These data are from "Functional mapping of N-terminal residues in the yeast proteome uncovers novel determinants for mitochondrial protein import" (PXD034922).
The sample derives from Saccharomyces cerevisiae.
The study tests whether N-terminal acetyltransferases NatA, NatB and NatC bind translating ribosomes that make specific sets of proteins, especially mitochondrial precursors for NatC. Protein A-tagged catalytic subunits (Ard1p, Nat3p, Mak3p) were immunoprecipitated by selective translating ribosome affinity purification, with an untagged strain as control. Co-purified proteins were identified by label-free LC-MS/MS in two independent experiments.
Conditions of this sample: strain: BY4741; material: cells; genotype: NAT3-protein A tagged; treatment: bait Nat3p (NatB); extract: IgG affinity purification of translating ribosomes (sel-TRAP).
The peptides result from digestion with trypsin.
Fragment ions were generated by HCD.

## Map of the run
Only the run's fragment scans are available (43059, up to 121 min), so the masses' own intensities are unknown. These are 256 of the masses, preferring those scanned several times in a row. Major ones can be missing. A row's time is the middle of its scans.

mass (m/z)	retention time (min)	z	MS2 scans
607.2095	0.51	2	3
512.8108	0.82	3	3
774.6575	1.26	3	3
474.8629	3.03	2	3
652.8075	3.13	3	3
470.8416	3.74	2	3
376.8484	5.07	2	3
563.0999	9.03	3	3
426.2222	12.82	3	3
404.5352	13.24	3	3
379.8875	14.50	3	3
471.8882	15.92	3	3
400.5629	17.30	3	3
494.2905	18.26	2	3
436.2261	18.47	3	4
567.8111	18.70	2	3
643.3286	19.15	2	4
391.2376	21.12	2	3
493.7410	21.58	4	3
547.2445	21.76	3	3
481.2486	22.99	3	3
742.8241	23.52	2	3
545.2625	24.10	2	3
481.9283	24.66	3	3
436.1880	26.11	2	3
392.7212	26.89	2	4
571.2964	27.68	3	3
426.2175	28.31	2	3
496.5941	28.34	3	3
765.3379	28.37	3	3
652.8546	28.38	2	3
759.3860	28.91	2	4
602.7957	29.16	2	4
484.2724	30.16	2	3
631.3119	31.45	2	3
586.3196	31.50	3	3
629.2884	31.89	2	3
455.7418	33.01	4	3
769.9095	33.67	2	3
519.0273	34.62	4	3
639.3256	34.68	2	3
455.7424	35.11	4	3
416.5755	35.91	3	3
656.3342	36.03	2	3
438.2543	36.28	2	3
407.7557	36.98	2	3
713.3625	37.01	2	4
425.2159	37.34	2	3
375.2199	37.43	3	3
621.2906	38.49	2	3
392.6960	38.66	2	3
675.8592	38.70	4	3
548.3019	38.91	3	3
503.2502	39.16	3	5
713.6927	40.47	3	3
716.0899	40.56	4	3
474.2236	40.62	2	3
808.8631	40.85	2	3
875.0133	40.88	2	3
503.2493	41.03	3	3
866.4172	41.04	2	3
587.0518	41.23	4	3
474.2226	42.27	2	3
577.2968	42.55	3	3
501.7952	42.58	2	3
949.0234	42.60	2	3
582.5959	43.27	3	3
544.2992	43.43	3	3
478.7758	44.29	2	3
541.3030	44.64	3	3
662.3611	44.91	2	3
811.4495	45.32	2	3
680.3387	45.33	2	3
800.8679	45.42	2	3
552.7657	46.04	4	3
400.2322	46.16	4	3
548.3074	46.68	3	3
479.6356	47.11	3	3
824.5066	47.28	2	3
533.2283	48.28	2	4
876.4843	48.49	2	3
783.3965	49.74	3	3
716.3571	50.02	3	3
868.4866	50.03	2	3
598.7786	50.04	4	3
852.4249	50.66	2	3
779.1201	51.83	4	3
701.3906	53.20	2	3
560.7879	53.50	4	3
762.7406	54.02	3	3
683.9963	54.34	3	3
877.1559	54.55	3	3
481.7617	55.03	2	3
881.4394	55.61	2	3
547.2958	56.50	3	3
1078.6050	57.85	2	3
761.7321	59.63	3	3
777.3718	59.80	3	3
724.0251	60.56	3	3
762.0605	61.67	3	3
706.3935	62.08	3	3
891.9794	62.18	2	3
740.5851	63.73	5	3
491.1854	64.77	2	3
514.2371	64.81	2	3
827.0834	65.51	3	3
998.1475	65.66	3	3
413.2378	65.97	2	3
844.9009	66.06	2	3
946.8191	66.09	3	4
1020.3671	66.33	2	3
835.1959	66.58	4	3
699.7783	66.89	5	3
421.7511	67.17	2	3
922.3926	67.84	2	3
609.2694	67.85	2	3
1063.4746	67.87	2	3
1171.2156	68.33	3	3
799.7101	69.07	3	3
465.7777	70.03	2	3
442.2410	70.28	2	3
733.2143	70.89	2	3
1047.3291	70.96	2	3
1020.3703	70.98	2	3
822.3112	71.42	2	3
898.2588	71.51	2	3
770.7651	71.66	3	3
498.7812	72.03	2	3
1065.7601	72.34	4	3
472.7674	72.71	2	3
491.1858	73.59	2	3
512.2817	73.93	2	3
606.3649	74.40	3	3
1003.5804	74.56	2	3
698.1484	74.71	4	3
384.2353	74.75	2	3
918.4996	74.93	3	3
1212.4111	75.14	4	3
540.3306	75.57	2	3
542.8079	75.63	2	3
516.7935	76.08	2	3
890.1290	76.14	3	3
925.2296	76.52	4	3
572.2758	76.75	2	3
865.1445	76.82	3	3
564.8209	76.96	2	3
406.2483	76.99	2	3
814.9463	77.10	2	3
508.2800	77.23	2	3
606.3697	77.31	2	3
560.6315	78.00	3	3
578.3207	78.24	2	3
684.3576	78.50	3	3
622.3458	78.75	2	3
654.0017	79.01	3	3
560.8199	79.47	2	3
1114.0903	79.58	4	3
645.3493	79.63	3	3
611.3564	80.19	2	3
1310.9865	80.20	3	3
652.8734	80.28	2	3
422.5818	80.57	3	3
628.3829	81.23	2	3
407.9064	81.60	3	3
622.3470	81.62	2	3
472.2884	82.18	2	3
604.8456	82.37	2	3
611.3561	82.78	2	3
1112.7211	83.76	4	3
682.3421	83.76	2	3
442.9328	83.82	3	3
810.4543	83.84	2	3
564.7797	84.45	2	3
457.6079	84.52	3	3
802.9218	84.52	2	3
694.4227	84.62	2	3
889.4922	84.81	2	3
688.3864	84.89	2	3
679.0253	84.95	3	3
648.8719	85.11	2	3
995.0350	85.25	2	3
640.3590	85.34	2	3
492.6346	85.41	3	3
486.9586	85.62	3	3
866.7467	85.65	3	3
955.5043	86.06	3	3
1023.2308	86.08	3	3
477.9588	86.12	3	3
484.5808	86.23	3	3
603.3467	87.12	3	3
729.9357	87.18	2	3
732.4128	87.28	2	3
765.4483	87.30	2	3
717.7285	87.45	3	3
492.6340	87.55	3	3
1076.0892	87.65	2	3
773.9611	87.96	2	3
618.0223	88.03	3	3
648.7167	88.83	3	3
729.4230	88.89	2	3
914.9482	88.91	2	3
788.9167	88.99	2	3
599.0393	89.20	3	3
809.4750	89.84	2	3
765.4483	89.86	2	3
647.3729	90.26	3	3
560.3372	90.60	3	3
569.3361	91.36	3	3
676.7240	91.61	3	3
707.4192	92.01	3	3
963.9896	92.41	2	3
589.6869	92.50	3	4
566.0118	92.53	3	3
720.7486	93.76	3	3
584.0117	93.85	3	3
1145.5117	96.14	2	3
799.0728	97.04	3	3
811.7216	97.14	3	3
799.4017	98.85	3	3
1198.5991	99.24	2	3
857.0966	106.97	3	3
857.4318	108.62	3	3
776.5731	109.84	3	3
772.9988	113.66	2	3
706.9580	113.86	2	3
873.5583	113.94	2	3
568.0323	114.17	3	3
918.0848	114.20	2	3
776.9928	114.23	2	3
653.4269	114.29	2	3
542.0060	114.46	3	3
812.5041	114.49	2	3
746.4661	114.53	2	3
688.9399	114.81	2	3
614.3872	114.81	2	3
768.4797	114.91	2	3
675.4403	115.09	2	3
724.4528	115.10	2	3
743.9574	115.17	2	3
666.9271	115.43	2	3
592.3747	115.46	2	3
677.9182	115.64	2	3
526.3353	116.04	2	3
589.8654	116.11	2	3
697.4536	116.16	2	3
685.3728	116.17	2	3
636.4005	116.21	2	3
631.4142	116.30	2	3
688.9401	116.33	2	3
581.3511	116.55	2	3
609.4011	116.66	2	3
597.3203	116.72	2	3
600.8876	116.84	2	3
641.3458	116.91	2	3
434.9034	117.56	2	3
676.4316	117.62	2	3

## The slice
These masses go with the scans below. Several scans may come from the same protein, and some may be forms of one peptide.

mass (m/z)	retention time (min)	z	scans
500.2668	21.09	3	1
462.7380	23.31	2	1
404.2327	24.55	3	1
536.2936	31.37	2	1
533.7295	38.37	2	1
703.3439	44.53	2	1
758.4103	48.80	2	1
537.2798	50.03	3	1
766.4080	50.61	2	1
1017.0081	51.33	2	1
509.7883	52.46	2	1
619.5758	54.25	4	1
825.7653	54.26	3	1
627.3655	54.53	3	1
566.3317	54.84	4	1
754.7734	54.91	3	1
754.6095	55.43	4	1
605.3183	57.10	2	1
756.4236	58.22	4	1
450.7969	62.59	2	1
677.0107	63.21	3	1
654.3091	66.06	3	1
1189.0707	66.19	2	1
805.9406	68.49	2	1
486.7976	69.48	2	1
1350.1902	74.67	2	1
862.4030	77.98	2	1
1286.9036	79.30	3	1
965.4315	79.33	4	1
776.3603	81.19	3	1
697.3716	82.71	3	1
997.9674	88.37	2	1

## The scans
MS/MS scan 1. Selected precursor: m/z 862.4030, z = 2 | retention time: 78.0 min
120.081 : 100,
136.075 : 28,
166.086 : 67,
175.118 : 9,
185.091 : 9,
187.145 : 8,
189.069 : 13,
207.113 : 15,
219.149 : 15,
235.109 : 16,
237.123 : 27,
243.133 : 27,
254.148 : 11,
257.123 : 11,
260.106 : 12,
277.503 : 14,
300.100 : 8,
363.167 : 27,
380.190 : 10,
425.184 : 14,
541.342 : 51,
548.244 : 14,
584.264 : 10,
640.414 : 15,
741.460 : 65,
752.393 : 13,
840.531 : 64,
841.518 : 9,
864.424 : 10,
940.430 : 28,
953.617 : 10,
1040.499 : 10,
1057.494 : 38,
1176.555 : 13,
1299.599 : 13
Peak annotations:
- 166.086: y(1) +F
- 237.123: y(2) +A
- 425.184: y(4) +MG
- 1176.555: y(11)
- 235.109: b(2) +SF
- 363.167: b(3) +Q
- 548.244: b(5) +QG
- 1057.494: b(10)
- 207.113: a(2)
- 189.069: internal MG
- 243.133: internal LE
- 257.123: internal QQ
- 260.106: internal MGA
- 380.190: internal QGPP
- 120.081: imm. F
Proposed peptide: SFQQGPPDTVLEMGAF, 90%

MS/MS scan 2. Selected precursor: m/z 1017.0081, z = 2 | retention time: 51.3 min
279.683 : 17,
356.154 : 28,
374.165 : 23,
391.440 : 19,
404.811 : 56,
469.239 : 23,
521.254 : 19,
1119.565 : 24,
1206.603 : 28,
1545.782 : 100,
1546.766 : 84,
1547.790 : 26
Peak annotations:
- 521.254: y(5)
- 1119.565: y(11)
- 1206.603: y(12) +S
- 1545.782: y(15) +PEL
- 374.165: b(4)
- 356.154: b(4)-H2O
- 469.239: b(5)-H2O
Proposed peptide: ASNTLPELSGVNTNIATSDK with an M+1 precursor, 85%; or something else, 15%

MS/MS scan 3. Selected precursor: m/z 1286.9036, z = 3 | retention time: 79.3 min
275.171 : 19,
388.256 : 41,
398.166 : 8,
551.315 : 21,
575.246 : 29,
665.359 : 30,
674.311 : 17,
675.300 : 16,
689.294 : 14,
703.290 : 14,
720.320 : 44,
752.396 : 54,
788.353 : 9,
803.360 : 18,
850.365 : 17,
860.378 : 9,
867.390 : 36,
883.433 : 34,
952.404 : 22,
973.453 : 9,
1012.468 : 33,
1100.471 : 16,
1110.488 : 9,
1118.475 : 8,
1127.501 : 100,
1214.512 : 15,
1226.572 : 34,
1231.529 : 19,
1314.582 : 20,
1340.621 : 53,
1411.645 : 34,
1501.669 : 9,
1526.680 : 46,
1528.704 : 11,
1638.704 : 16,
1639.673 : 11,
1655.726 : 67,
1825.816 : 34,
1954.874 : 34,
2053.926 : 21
Peak annotations:
- 275.171: y(2) +QK
- 388.256: y(3) +L
- 551.315: y(4) +Y
- 665.359: y(5) +N
- 752.396: y(6) +S
- 883.433: y(7) +M
- 1012.468: y(8) +E
- 1127.501: y(9) +D
- 1226.572: y(10) +V
- 1340.621: y(11) +N
- 1411.645: y(12) +A
- 1526.680: y(13) +D
- 1655.726: y(14) +E
- 1825.816: y(16) +GI
- 1954.874: y(17) +E
- 2053.926: y(18) +V
- 1314.582: y(23)^2+
- 720.320: b(6)
- 867.390: b(7) +F
- 1231.529: b(10) +SYN
- 1110.488: y(9)-NH3
- 1638.704: y(14)-NH3
- 703.290: b(6)-NH3
- 850.365: b(7)-NH3
- 1100.471: b(9)-NH3
- 1214.512: b(10)-NH3
- 398.166: internal NPDA
- 575.246: internal PDAYQ
- 674.311: internal PDAYQV
Proposed peptide: AYEENLFSYNPDAYQVEGIEDANVDEMSNYLQK, 99%

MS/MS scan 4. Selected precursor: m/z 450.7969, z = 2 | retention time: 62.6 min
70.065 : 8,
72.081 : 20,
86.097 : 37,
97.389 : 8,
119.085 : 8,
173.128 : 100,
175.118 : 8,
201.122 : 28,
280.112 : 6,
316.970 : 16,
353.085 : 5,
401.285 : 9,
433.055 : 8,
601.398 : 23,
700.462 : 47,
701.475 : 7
Peak annotations:
- 175.118: y(1) +R
- 401.285: y(3) +LL
- 601.398: y(5) +SL
- 700.462: y(6) +V
- 201.122: b(2) +SI
- 173.128: a(2)
- 72.081: imm. V
- 86.097: imm. L/I
Proposed peptide: SIVSLLLR, 99%

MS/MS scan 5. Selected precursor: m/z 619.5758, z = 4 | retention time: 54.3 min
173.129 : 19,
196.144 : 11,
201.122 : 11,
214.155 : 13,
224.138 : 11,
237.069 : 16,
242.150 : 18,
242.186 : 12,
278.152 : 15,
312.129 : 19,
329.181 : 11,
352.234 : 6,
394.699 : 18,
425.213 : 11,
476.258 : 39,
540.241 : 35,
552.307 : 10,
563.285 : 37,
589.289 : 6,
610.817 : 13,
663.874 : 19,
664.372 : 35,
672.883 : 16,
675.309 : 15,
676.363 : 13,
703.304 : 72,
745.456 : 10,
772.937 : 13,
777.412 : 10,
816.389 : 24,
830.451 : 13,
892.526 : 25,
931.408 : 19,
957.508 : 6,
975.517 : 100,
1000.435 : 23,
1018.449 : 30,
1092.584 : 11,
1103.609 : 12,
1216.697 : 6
Peak annotations:
- 278.152: y(2) +MK
- 476.258: y(4) +PT
- 563.285: y(5) +S
- 676.363: y(6) +L
- 777.412: y(7) +T
- 975.517: y(9) +PT
- 1103.609: y(10) +K
- 552.307: y(10)^2+
- 1216.697: y(11) +L
- 672.883: y(12)^2+ +Q
- 772.937: y(14)^2+ +SI
- 830.451: y(15)^2+ +D
- 312.129: b(3) +SSH
- 425.213: b(4) +I
- 540.241: b(5) +D
- 703.304: b(6) +Y
- 816.389: b(7) +L
- 931.408: b(8) +D
- 1018.449: b(9) +S
- 957.508: y(9)-H2O
- 663.874: y(12)-H2O^2+
- 664.372: y(12)-NH3^2+
- 1000.435: b(9)-H2O
- 675.309: a(6)
- 173.129: internal SI-CO
- 201.122: internal SI
- 214.155: internal IQ-CO
- 242.150: internal IQ
- 242.186: internal LK
- 329.181: internal SIQ
Proposed peptide: SSHIDYLDSIQLKPTTLSPTMK, 99%

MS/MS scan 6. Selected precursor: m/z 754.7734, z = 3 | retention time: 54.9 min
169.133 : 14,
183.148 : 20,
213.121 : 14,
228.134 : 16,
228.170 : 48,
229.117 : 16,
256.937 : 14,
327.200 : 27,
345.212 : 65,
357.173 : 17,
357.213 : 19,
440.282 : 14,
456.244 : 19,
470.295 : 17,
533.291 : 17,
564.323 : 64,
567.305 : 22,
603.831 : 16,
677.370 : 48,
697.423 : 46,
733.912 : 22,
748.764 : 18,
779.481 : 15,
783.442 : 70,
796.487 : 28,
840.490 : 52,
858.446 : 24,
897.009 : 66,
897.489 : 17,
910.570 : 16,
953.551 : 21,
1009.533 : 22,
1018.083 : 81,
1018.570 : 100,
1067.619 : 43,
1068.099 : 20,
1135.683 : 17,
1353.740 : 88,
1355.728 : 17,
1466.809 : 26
Peak annotations:
- 345.212: y(3) +PTK
- 533.291: y(5) +TS
- 858.446: y(8) +PVE
- 564.323: y(10)^2+ +LR
- 1353.740: y(12) +PE
- 677.370: y(12)^2+
- 1466.809: y(13) +L
- 733.912: y(13)^2+
- 783.442: y(14)^2+ +V
- 897.009: y(16)^2+ +NI
- 953.551: y(17)^2+ +L
- 1018.083: y(18)^2+ +E
- 1067.619: y(19)^2+ +V
- 228.170: b(2) +KV
- 357.213: b(3) +E
- 470.295: b(4) +L
- 697.423: b(6) +NI
- 796.487: b(7) +V
- 1135.683: b(10) +LPE
- 327.200: y(3)-H2O
- 567.305: b(5)-NH3
- 748.764: precursor-H2O^3+
- 228.134: internal LN
- 229.117: internal VE
- 357.173: internal ELN
- 440.282: internal LNIV
- 456.244: internal VELN
Proposed peptide: KVELNIVLPELRPVETSPTK, 99%

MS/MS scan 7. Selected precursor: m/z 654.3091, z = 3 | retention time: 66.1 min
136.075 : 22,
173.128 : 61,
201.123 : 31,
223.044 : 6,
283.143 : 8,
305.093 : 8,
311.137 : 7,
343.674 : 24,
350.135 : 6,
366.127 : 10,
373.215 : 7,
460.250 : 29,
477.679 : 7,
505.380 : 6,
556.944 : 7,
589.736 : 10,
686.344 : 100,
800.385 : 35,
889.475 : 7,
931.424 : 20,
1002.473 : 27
Peak annotations:
- 373.215: y(3) +PTR
- 460.250: y(4) +S
- 686.344: y(6) +PE
- 343.674: y(6)^2+
- 800.385: y(7) +N
- 931.424: y(8) +M
- 1002.473: y(9) +A
- 201.123: b(2) +SI
- 173.128: a(2)
- 283.143: internal FY-CO
- 311.137: internal FY
- 350.135: internal SDF
- 366.127: internal YSD
- 136.075: imm. Y
Proposed peptide: SIFYSDFVAMNPESPTR, 90%

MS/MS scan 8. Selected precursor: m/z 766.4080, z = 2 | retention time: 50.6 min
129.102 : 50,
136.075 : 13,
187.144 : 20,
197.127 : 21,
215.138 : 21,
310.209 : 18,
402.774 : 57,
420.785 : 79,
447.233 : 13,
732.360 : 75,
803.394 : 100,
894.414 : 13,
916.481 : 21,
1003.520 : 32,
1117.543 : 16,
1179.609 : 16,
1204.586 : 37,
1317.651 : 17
Peak annotations:
- 447.233: y(4)
- 732.360: y(7) +GLD
- 803.394: y(8) +A
- 916.481: y(9) +L
- 1003.520: y(10) +S
- 1117.543: y(11) +N
- 1204.586: y(12) +S
- 1317.651: y(13) +L
- 215.138: b(2) +IT
- 197.127: b(2)-H2O
- 310.209: b(3)-H2O
- 187.144: a(2)
Proposed peptide: ITLSNSLAGLDSNAR, 99%

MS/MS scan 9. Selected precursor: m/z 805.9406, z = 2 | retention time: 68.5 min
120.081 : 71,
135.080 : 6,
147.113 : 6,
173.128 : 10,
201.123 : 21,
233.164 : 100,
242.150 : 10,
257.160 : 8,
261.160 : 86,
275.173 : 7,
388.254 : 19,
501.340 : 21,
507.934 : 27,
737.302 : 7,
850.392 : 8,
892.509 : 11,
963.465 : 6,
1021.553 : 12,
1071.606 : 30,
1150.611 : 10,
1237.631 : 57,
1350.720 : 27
Peak annotations:
- 147.113: y(1) +K
- 275.173: y(2) +Q
- 388.254: y(3) +L
- 501.340: y(4) +L
- 892.509: y(7) +DYL
- 1021.553: y(8) +E
- 1150.611: y(9) +E
- 1237.631: y(10) +S
- 1350.720: y(11) +I
- 261.160: b(2) +FL
- 257.160: y(2)-H2O
- 233.164: a(2)
- 173.128: internal IS-CO
- 201.123: internal IS
- 242.150: internal LQ
- 120.081: imm. F
Proposed peptide: FLISEEDYLLLQK, 99%

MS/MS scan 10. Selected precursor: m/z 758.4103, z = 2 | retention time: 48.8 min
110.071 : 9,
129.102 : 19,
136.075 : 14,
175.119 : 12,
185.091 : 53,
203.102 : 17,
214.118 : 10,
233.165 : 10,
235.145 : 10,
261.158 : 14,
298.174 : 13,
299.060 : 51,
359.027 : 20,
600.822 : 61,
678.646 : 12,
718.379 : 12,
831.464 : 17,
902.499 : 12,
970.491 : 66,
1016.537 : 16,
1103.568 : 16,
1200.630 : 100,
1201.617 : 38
Peak annotations:
- 175.119: y(1) +R
- 718.379: y(6)
- 831.464: y(7) +L
- 902.499: y(8) +A
- 1016.537: y(9) +N
- 1103.568: y(10) +S
- 1200.630: y(11) +P
- 600.822: y(11)^2+
- 203.102: b(2) +TT
- 185.091: b(2)-H2O
- 298.174: b(3)-H2O
Proposed peptide: TTLPSNALNQLTSR, 99%

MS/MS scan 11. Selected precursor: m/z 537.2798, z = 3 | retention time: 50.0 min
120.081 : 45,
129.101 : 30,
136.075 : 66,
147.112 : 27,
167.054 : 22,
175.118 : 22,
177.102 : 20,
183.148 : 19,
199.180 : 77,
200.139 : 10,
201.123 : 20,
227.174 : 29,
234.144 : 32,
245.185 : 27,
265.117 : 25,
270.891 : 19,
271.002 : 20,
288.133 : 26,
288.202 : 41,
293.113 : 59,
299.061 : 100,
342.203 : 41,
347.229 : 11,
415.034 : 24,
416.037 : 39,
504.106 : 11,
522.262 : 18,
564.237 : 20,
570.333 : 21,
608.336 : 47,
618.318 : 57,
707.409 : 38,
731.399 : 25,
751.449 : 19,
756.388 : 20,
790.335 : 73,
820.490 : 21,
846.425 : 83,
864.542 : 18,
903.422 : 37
Peak annotations:
- 147.112: y(1) +K
- 234.144: y(2) +S
- 347.229: y(3) +L
- 608.336: y(5) +NF
- 707.409: y(6) +V
- 820.490: y(7) +L
- 293.113: b(2) +YE
- 564.237: b(4) +RD
- 790.335: b(6) +PE
- 903.422: b(7) +L
- 129.101: y(1)-H2O
- 265.117: a(2)
- 342.203: internal ELV
- 120.081: imm. F
- 136.075: imm. Y
Proposed peptide: YERDPELVNFLSK, 99%

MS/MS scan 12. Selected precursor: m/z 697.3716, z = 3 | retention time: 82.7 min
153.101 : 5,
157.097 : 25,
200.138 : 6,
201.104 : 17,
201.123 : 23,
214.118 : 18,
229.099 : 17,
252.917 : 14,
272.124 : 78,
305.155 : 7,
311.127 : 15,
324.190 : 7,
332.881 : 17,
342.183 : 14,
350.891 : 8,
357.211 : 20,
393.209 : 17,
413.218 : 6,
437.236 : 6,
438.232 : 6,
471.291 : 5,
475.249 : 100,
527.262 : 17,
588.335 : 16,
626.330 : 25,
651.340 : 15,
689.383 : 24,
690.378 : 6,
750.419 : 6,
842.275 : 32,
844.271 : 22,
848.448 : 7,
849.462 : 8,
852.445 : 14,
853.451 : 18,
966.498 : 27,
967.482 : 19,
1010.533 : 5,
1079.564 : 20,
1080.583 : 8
Peak annotations: nothing assigned
Proposed peptide: no reliable match

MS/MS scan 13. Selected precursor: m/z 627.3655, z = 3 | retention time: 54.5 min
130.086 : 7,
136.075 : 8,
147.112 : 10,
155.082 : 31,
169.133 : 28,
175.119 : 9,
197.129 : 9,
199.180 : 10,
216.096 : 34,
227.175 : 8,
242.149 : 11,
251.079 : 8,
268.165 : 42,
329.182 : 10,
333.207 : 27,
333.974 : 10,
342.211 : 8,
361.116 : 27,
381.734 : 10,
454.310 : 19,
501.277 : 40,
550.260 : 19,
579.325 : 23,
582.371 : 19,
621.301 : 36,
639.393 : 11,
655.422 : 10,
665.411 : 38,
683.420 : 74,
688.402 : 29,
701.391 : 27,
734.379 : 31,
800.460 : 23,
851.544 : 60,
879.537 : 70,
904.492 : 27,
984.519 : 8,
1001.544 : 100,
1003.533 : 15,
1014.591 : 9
Peak annotations:
- 147.112: y(1) +K
- 550.260: y(5)
- 621.301: y(6) +A
- 734.379: y(7) +L
- 904.492: y(9) +GL
- 1001.544: y(10) +P
- 501.277: y(10)^2+
- 454.310: b(4)
- 582.371: b(5) +Q
- 683.420: b(6) +T
- 342.211: b(6)^2+
- 879.537: b(8) +PV
- 130.086: y(1)-NH3
- 984.519: y(10)-NH3
- 665.411: b(6)-H2O
- 333.207: b(6)-H2O^2+
- 381.734: b(7)-H2O^2+
- 655.422: a(6)
- 851.544: a(8)
- 155.082: internal PG
- 169.133: internal PV-CO
- 197.129: internal PV
- 199.180: internal IL-CO
- 227.175: internal IL
- 268.165: internal PGL
Proposed peptide: RILAQTPVPGLLATMGNK, 99%

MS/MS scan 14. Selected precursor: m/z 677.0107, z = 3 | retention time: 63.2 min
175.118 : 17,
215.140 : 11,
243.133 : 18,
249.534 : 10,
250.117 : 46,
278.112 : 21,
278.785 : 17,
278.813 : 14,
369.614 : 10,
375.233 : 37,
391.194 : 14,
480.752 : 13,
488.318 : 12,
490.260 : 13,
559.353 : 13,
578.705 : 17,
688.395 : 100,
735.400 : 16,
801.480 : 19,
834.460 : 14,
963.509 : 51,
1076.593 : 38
Peak annotations:
- 175.118: y(1) +R
- 375.233: y(3) +SL
- 488.318: y(4) +L
- 559.353: y(5) +A
- 688.395: y(6) +E
- 801.480: y(7) +I
Proposed peptide: NGDDINKLNDEIEALSLR, 90%

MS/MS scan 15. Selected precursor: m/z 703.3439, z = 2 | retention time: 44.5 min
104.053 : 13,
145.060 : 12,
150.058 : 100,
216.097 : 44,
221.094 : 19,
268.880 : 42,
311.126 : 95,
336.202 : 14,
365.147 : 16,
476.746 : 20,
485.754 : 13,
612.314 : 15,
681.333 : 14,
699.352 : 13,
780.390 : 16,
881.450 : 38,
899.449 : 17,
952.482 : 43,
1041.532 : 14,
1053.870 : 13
Peak annotations:
- 150.058: y(1) +M
- 221.094: y(2) +A
- 365.147: y(4) +SG
- 336.202: b(3) +VVH
- 612.314: b(5) +EF
- 699.352: b(6) +S
- 899.449: b(8) +VT
- 485.754: b(9)^2+ +A
- 1041.532: b(10) +A
- 681.333: b(6)-H2O
- 780.390: b(7)-H2O
- 881.450: b(8)-H2O
- 952.482: b(9)-H2O
- 476.746: b(9)-H2O^2+
- 145.060: internal SG
- 216.097: internal ASG
- 104.053: imm. M
Proposed peptide: VVHEFSVTAASGAM, 99%

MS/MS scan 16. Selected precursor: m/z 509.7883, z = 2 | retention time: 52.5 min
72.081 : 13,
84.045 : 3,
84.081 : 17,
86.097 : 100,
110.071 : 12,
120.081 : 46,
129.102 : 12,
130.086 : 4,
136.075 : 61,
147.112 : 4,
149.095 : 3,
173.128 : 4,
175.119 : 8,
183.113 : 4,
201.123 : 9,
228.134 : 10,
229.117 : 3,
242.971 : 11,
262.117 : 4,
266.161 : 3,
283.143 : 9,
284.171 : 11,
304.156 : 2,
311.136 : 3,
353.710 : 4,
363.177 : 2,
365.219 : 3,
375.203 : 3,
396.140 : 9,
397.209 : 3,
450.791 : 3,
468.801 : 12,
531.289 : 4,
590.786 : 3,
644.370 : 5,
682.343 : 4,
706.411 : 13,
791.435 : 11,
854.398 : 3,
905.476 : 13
Peak annotations:
- 175.119: y(1) +R
- 304.156: y(2) +E
- 531.289: y(4) +NI
- 644.370: y(5) +L
- 791.435: y(6) +F
- 905.476: y(7) +N
- 228.134: b(2) +IN
- 375.203: b(3) +F
- 262.117: internal NF
- 84.045: imm. E-H2O
- 86.097: imm. L/I
- 120.081: imm. F
Proposed peptide: INFLNIER, 99%

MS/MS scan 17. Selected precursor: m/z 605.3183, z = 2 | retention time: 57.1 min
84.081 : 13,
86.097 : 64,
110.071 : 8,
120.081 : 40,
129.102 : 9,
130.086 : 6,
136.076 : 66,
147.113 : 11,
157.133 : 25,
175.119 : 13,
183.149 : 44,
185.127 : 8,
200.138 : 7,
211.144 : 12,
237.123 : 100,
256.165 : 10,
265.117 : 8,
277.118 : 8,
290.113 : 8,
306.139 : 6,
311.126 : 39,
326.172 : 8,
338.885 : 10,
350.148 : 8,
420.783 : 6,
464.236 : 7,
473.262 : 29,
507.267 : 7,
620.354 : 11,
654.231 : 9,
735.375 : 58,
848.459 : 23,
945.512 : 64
Peak annotations:
- 175.119: y(1) +R
- 507.267: y(4) +NFA
- 620.354: y(5) +I
- 735.375: y(6) +D
- 848.459: y(7) +L
- 945.512: y(8) +P
- 473.262: y(8)^2+
- 265.117: b(2) +TY
- 237.123: a(2)
- 183.149: internal PL-CO
- 211.144: internal PL
- 326.172: internal PLD
- 86.097: imm. L/I
- 120.081: imm. F
- 136.076: imm. Y
Proposed peptide: TYPLDINFAR, 99%

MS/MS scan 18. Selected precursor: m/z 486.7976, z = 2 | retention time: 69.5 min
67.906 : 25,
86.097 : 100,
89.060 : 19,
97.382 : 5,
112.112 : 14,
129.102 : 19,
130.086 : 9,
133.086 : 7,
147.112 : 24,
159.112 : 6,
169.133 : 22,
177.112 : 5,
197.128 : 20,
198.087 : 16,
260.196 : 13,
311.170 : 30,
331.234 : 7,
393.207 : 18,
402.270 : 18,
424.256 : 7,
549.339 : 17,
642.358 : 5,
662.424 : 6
Peak annotations:
- 147.112: y(1) +K
- 260.196: y(2) +L
- 331.234: y(3) +A
- 402.270: y(4) +A
- 549.339: y(5) +F
- 662.424: y(6) +L
- 197.128: b(2) +(+26.02)-LG
- 311.170: b(3) +N
- 424.256: b(4) +L
- 642.358: b(6) +FA
- 129.102: y(1)-H2O
- 130.086: y(1)-NH3
- 112.112: a(1)
- 169.133: a(2)
- 86.097: imm. L/I
Proposed peptide: (+26.02)-LGNLFAALK, 90%

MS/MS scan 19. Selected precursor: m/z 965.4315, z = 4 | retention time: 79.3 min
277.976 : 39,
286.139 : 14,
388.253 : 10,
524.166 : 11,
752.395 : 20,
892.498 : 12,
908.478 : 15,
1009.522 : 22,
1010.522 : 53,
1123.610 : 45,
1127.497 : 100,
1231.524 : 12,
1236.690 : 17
Same neutral mass as scan 3, at another charge and at about the same time. The peaks in common include that scan's b(10), y(3), y(6) and y(9).
Peak annotations:
- 388.253: y(3) +LQK
- 752.395: y(6) +SNY
- 1127.497: y(9) +DEM
- 1231.524: b(10)
- 286.139: internal VEG
Proposed peptide: AYEENLFSYNPDAYQVEGIEDANVDEMSNYLQK, 60%; or something else, 40%

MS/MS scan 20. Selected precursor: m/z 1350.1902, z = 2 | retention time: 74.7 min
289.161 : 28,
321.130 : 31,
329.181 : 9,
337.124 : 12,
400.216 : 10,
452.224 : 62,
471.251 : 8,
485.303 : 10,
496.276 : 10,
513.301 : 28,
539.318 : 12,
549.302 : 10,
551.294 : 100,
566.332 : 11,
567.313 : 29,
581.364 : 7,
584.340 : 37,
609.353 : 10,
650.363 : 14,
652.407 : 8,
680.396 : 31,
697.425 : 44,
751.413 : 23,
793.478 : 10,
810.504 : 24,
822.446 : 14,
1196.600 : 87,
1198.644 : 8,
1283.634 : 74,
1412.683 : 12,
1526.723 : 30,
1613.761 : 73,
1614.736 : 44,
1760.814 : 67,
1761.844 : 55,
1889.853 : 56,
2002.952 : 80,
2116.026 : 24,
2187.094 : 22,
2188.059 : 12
Peak annotations:
- 289.161: y(2) +NR
- 452.224: y(3) +Y
- 551.294: y(4) +V
- 650.363: y(5) +V
- 751.413: y(6) +T
- 822.446: y(7) +A
- 1196.600: y(10) +PYN
- 1283.634: y(11) +S
- 1412.683: y(12) +E
- 1526.723: y(13) +N
- 1613.761: y(14) +S
- 1760.814: y(15) +F
- 1889.853: y(16) +E
- 2002.952: y(17) +L
- 2116.026: y(18) +I
- 2187.094: y(19) +A
- 400.216: b(4)
- 513.301: b(5) +L
- 584.340: b(6) +A
- 697.425: b(7) +I
- 810.504: b(8) +L
- 496.276: b(5)-NH3
- 566.332: b(6)-H2O
- 567.313: b(6)-NH3
- 680.396: b(7)-NH3
- 793.478: b(8)-NH3
- 329.181: internal LTN
Proposed peptide: ALTNLAILEFSNESPYNATVVYNR, 99%

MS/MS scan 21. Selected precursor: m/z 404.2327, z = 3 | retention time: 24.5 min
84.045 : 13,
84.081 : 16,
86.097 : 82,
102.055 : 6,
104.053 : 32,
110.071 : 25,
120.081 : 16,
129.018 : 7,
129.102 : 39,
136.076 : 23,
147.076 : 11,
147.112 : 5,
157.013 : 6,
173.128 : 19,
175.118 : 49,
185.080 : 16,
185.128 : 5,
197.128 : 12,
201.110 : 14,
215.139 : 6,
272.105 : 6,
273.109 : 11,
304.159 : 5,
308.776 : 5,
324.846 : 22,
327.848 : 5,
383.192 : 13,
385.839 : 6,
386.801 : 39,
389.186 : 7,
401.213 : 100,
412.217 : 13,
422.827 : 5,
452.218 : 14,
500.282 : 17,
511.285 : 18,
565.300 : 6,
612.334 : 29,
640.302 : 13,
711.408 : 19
Peak annotations:
- 175.118: y(1) +R
- 304.159: y(2) +E
- 401.213: y(3) +P
- 201.110: y(3)^2+
- 500.282: y(4) +V
- 612.334: b(6)
- 711.408: b(7) +V
- 173.128: a(2)
- 197.128: internal VP
- 383.192: internal PDAV
- 412.217: internal KPDA
- 84.045: imm. E-H2O
- 84.081: imm. K-NH3
- 86.097: imm. L/I
- 102.055: imm. E
Proposed peptide: SIKPDAVVPER, 98%

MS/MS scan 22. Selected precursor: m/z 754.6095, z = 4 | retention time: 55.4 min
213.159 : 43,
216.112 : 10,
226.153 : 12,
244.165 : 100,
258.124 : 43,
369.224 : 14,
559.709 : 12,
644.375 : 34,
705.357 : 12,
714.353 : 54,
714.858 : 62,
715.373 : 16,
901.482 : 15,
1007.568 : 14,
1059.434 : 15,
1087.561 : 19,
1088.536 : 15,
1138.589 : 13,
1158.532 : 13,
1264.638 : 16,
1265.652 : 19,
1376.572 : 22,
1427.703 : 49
Peak annotations:
- 244.165: y(2) +PK
- 644.375: y(7)
- 901.482: y(9) +WA
- 1087.561: y(11) +GE
- 1427.703: y(14) +PGW
- 714.353: y(14)^2+
- 213.159: b(2) +VI
- 1059.434: b(9)
- 1158.532: b(10) +V
- 226.153: y(2)-H2O
- 705.357: y(14)-H2O^2+
- 258.124: internal WA
- 714.858: y(14)^2+ isotope
Proposed peptide: VIDDEDDKEVDTTLPGWGEWAGAGSKPK, 90%

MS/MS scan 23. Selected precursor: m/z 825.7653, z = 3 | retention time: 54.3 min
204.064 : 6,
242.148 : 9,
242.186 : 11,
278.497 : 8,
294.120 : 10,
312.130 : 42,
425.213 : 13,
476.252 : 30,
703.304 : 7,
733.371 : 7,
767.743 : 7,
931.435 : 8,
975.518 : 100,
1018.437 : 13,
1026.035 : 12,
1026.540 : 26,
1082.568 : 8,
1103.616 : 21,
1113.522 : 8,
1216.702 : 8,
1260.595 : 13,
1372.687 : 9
The same neutral mass as scan 5, at another charge and at about the same time. Shared peaks include scan 5's b(3), b(4), b(6), b(9), y(4), y(9), y(10) and y(11).
Peak annotations:
- 476.252: y(4)
- 975.518: y(9)
- 1103.616: y(10) +K
- 1216.702: y(11) +L
- 1026.035: y(18)^2+
- 1082.568: y(19)^2+ +I
- 767.743: y(20)^3+ +H
- 312.130: b(3) +SSH
- 425.213: b(4) +I
- 703.304: b(6) +DY
- 1018.437: b(9) +LDS
- 1372.687: b(12) +IQL
- 294.120: b(3)-H2O
- 1113.522: b(10)-H2O
- 242.148: internal IQ
- 242.186: internal LK
- 1026.540: y(18)^2+ isotope
Proposed peptide: SSHIDYLDSIQLKPTTLSPTMK, 90%

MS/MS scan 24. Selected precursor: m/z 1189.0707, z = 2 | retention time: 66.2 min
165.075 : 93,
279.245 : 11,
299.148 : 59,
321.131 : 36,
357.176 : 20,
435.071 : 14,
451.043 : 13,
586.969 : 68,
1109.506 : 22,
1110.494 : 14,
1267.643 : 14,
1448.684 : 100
Peak annotations:
- 1109.506: y(9)
- 1448.684: y(12) +PEL
- 357.176: b(3) +NEI
- 1267.643: b(11)
Proposed peptide: NEILEETVPELPEDYEISEK with an M+1 precursor, 60%; or something else, 40%

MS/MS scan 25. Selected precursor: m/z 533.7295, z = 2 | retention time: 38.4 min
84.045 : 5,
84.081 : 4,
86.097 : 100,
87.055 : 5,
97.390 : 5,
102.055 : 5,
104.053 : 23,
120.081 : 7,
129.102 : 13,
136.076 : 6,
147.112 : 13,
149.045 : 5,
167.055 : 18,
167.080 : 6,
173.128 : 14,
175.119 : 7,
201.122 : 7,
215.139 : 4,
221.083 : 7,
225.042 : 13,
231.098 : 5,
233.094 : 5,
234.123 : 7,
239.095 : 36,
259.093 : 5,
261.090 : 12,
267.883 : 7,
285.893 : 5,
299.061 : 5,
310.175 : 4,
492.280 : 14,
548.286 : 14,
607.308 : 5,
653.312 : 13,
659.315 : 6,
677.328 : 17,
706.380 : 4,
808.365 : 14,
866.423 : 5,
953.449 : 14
Peak annotations:
- 175.119: y(1) +R
- 548.286: y(4) +EML
- 677.328: y(5) +E
- 808.365: y(6) +M
- 259.093: b(2) +EE
- 659.315: y(5)-H2O
- 102.055: a(1)
- 231.098: a(2)
- 233.094: internal EM-CO
- 261.090: internal EM
- 84.045: imm. E-H2O
- 86.097: imm. L/I
- 104.053: imm. M
Proposed peptide: EEMEEMLR, 99%

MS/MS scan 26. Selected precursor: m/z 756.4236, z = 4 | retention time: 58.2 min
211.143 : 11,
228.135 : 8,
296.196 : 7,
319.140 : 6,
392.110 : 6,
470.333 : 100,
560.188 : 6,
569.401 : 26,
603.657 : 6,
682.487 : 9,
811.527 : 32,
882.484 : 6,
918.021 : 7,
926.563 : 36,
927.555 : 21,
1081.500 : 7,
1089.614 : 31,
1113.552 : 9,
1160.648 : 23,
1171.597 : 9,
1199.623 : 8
Peak annotations:
- 470.333: y(4)
- 569.401: y(5) +V
- 682.487: y(6) +L
- 811.527: y(7) +E
- 926.563: y(8) +D
- 1089.614: y(9) +Y
- 1160.648: y(10) +A
- 228.135: b(2) +LN
- 882.484: b(16)^2+
- 211.143: internal PL
- 296.196: internal PVV
Proposed peptide: LNDEEIKKPTDGKPVVVAYDELVPLIK, 90%

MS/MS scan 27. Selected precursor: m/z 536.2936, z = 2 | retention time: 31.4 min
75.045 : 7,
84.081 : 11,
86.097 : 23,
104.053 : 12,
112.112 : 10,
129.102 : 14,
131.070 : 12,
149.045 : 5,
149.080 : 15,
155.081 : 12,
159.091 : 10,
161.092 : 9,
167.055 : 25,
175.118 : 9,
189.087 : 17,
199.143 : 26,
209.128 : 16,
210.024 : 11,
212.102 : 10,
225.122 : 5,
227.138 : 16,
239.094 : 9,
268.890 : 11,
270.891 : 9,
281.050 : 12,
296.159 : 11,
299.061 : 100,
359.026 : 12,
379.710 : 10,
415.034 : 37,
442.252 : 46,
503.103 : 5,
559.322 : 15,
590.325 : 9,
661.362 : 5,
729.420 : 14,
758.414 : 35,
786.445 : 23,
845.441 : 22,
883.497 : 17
Peak annotations:
- 175.118: y(1) +R
- 559.322: y(5)
- 729.420: y(7) +GL
- 786.445: y(8) +G
- 883.497: y(9) +P
- 442.252: y(9)^2+
- 189.087: b(2) +TS
- 161.092: a(2)
- 212.102: internal PGG
- 86.097: imm. L/I
Proposed peptide: TSPGGLSISPR, 99%

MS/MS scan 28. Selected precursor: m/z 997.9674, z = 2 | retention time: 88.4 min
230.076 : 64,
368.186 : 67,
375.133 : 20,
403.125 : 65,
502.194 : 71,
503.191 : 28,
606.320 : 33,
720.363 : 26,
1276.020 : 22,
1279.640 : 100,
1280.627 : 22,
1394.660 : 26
Peak annotations:
- 606.320: y(6)
- 720.363: y(7) +N
- 1279.640: y(11)
- 1394.660: y(12) +D
- 403.125: b(3) +(+42.01)-MDN
- 502.194: b(4) +V
- 375.133: a(3)
- 230.076: internal DN
Proposed peptide: (+42.01)-MDNVVDPWYINPSGFAK, 90%

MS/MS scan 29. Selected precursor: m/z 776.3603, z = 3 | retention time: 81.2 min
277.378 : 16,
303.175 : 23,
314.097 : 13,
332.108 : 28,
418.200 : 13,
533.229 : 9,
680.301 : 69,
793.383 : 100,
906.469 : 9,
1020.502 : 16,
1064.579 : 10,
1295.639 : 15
Peak annotations:
- 303.175: y(3) +GAR
- 418.200: y(4) +D
- 533.229: y(5) +D
- 680.301: y(6) +F
- 793.383: y(7) +I
- 906.469: y(8) +I
- 1020.502: y(9) +N
- 1295.639: y(11) +FQ
- 332.108: b(3) +DSE
- 314.097: b(3)-H2O
Proposed peptide: DSEINADGVMFQNIIFDDGAR, 90%

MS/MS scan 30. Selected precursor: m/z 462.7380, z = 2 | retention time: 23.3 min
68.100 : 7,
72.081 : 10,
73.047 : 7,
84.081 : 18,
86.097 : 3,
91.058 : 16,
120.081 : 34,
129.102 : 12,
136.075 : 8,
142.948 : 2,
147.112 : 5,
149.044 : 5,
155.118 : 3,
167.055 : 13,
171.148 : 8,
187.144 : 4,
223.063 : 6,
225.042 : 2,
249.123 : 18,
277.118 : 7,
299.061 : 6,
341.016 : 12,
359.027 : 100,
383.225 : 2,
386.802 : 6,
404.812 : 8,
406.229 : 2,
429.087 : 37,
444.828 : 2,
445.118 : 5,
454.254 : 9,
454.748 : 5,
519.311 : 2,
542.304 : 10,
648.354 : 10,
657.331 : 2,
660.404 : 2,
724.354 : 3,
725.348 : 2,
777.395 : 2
Peak annotations:
- 147.112: y(1) +K
- 406.229: y(4) +STA
- 519.311: y(5) +L
- 648.354: y(6) +E
- 777.395: y(7) +E
- 277.118: b(2) +FE
- 129.102: y(1)-H2O
- 249.123: a(2)
- 84.081: imm. K-NH3
- 86.097: imm. L/I
- 120.081: imm. F
Proposed peptide: FEELSTAK, 99%

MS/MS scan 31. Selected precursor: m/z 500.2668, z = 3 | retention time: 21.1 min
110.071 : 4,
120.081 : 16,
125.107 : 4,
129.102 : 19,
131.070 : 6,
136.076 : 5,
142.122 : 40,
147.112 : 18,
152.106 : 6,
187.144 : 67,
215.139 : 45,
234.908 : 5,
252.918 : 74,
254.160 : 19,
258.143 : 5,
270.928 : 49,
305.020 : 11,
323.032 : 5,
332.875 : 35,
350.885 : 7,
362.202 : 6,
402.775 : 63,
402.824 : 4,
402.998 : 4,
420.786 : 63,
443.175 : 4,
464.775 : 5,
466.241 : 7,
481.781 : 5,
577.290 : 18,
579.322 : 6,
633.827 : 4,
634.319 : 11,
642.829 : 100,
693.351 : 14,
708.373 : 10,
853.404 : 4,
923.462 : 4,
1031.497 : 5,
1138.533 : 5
Peak annotations:
- 147.112: y(1) +K
- 362.202: y(3) +SQ
- 577.290: y(6) +GSA
- 1031.497: y(10)
- 642.829: y(12)^2+ +PR
- 693.351: y(13)^2+ +T
- 215.139: b(2) +IT
- 129.102: y(1)-H2O
- 258.143: y(2)-NH3
- 633.827: y(12)-H2O^2+
- 634.319: y(12)-NH3^2+
- 187.144: a(2)
- 466.241: internal PRPD
- 579.322: internal PRPDL
Proposed peptide: ITPRPDLEGSASQK, 90%

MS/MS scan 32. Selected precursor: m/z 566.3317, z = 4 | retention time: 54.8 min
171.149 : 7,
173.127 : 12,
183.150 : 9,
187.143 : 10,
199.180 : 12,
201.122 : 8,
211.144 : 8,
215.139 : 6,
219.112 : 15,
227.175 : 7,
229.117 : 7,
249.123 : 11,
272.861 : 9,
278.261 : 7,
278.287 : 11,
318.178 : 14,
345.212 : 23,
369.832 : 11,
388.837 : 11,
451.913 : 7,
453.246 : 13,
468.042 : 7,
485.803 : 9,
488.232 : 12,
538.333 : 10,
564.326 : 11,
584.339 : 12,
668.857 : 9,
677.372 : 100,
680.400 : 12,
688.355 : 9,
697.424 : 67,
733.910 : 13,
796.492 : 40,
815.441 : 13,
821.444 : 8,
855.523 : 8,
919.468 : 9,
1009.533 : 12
The same neutral mass as scan 6, at another charge and at about the same time. Recurring here: scan 6's b(6), b(7), y(3), y(10)^2+, y(12)^2+ and y(13)^2+.
Peak annotations:
- 345.212: y(3) +PTK
- 564.326: y(10)^2+
- 677.372: y(12)^2+ +PE
- 451.913: y(12)^3+
- 733.910: y(13)^2+ +L
- 584.339: b(5)
- 697.424: b(6) +I
- 796.492: b(7) +V
- 668.857: y(12)-NH3^2+
- 211.144: b(2)-NH3
- 680.400: b(6)-NH3
- 201.122: internal VE-CO
- 229.117: internal VE
Proposed peptide: KVELNIVLPELRPVETSPTK, 90%

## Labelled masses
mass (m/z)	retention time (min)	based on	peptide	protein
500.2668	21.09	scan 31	ITPRPDLEGSASQK	BSP1
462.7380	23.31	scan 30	FEELSTAK	UTP14
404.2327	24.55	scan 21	SIKPDAVVPER	BSP1
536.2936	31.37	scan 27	TSPGGLSISPR	ACE2
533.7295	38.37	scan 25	EEMEEMLR	UTP14
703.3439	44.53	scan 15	VVHEFSVTAASGAM	CLU1
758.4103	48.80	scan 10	TTLPSNALNQLTSR	ILV2
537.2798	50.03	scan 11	YERDPELVNFLSK	BSP1
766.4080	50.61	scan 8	ITLSNSLAGLDSNAR	CST26
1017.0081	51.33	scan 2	ASNTLPELSGVNTNIATSDK with an M+1 precursor	BSP1
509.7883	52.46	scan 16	INFLNIER	LCD1
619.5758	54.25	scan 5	SSHIDYLDSIQLKPTTLSPTMK	BSP1
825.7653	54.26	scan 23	SSHIDYLDSIQLKPTTLSPTMK	BSP1
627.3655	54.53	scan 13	RILAQTPVPGLLATMGNK	CLU1
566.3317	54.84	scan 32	KVELNIVLPELRPVETSPTK	BSP1
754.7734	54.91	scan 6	KVELNIVLPELRPVETSPTK	BSP1
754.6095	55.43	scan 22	VIDDEDDKEVDTTLPGWGEWAGAGSKPK	UTP14
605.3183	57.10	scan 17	TYPLDINFAR	CLU1
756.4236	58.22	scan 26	LNDEEIKKPTDGKPVVVAYDELVPLIK	CLU1
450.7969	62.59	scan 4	SIVSLLLR	LCD1
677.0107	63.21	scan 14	NGDDINKLNDEIEALSLR	BSP1
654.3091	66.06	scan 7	SIFYSDFVAMNPESPTR	CLU1
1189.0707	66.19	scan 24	NEILEETVPELPEDYEISEK with an M+1 precursor (uncertain)	NAF1, if the peptide is right
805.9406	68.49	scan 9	FLISEEDYLLLQK	BSP1
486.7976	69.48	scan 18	(+26.02)-LGNLFAALK	CLU1
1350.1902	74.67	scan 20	ALTNLAILEFSNESPYNATVVYNR	CLU1
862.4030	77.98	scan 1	SFQQGPPDTVLEMGAF	GAR1
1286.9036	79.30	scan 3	AYEENLFSYNPDAYQVEGIEDANVDEMSNYLQK	CLU1
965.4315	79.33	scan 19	AYEENLFSYNPDAYQVEGIEDANVDEMSNYLQK (uncertain)	CLU1, if the peptide is right
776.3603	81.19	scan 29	DSEINADGVMFQNIIFDDGAR	RRP14
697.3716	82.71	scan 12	unknown	-
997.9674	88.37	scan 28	(+42.01)-MDNVVDPWYINPSGFAK	ACE2

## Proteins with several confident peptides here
- Scans 2, 5, 6, 9, 11, 14, 21, 23, 31 and 32: 8 peptides of F-actin capping regulator BSP1 (BSP1, Q06604). These scans cover residues 4-16, 95-108, 112-124, 225-235, 279-300, 363-382, 447-464 and 523-542 of its 576 residues.
- Scans 3, 7, 13, 15, 17, 18, 20 and 26: 8 peptides of Clustered mitochondria protein 1 (CLU1, Q03690). These scans cover residues 389-419, 485-502, 588-597, 640-672, 784-810, 1064-1087 and 1154-1162 of its 1277 residues. Scan 19 may belong here too.
- Scans 4 and 16: 2 peptides of DNA damage checkpoint protein LCD1 (LCD1, Q04377). These scans cover residues 82-89 and 253-260 of its 747 residues.
- Scans 22, 25 and 30: 3 peptides of U3 small nucleolar RNA-associated protein 14 (UTP14, Q04500). These scans cover residues 360-367, 467-474 and 775-802 of its 899 residues.
- Scans 27 and 28: 2 peptides of Metallothionein expression activator (ACE2, P21192). These scans cover residues 1-17 and 384-394 of its 770 residues.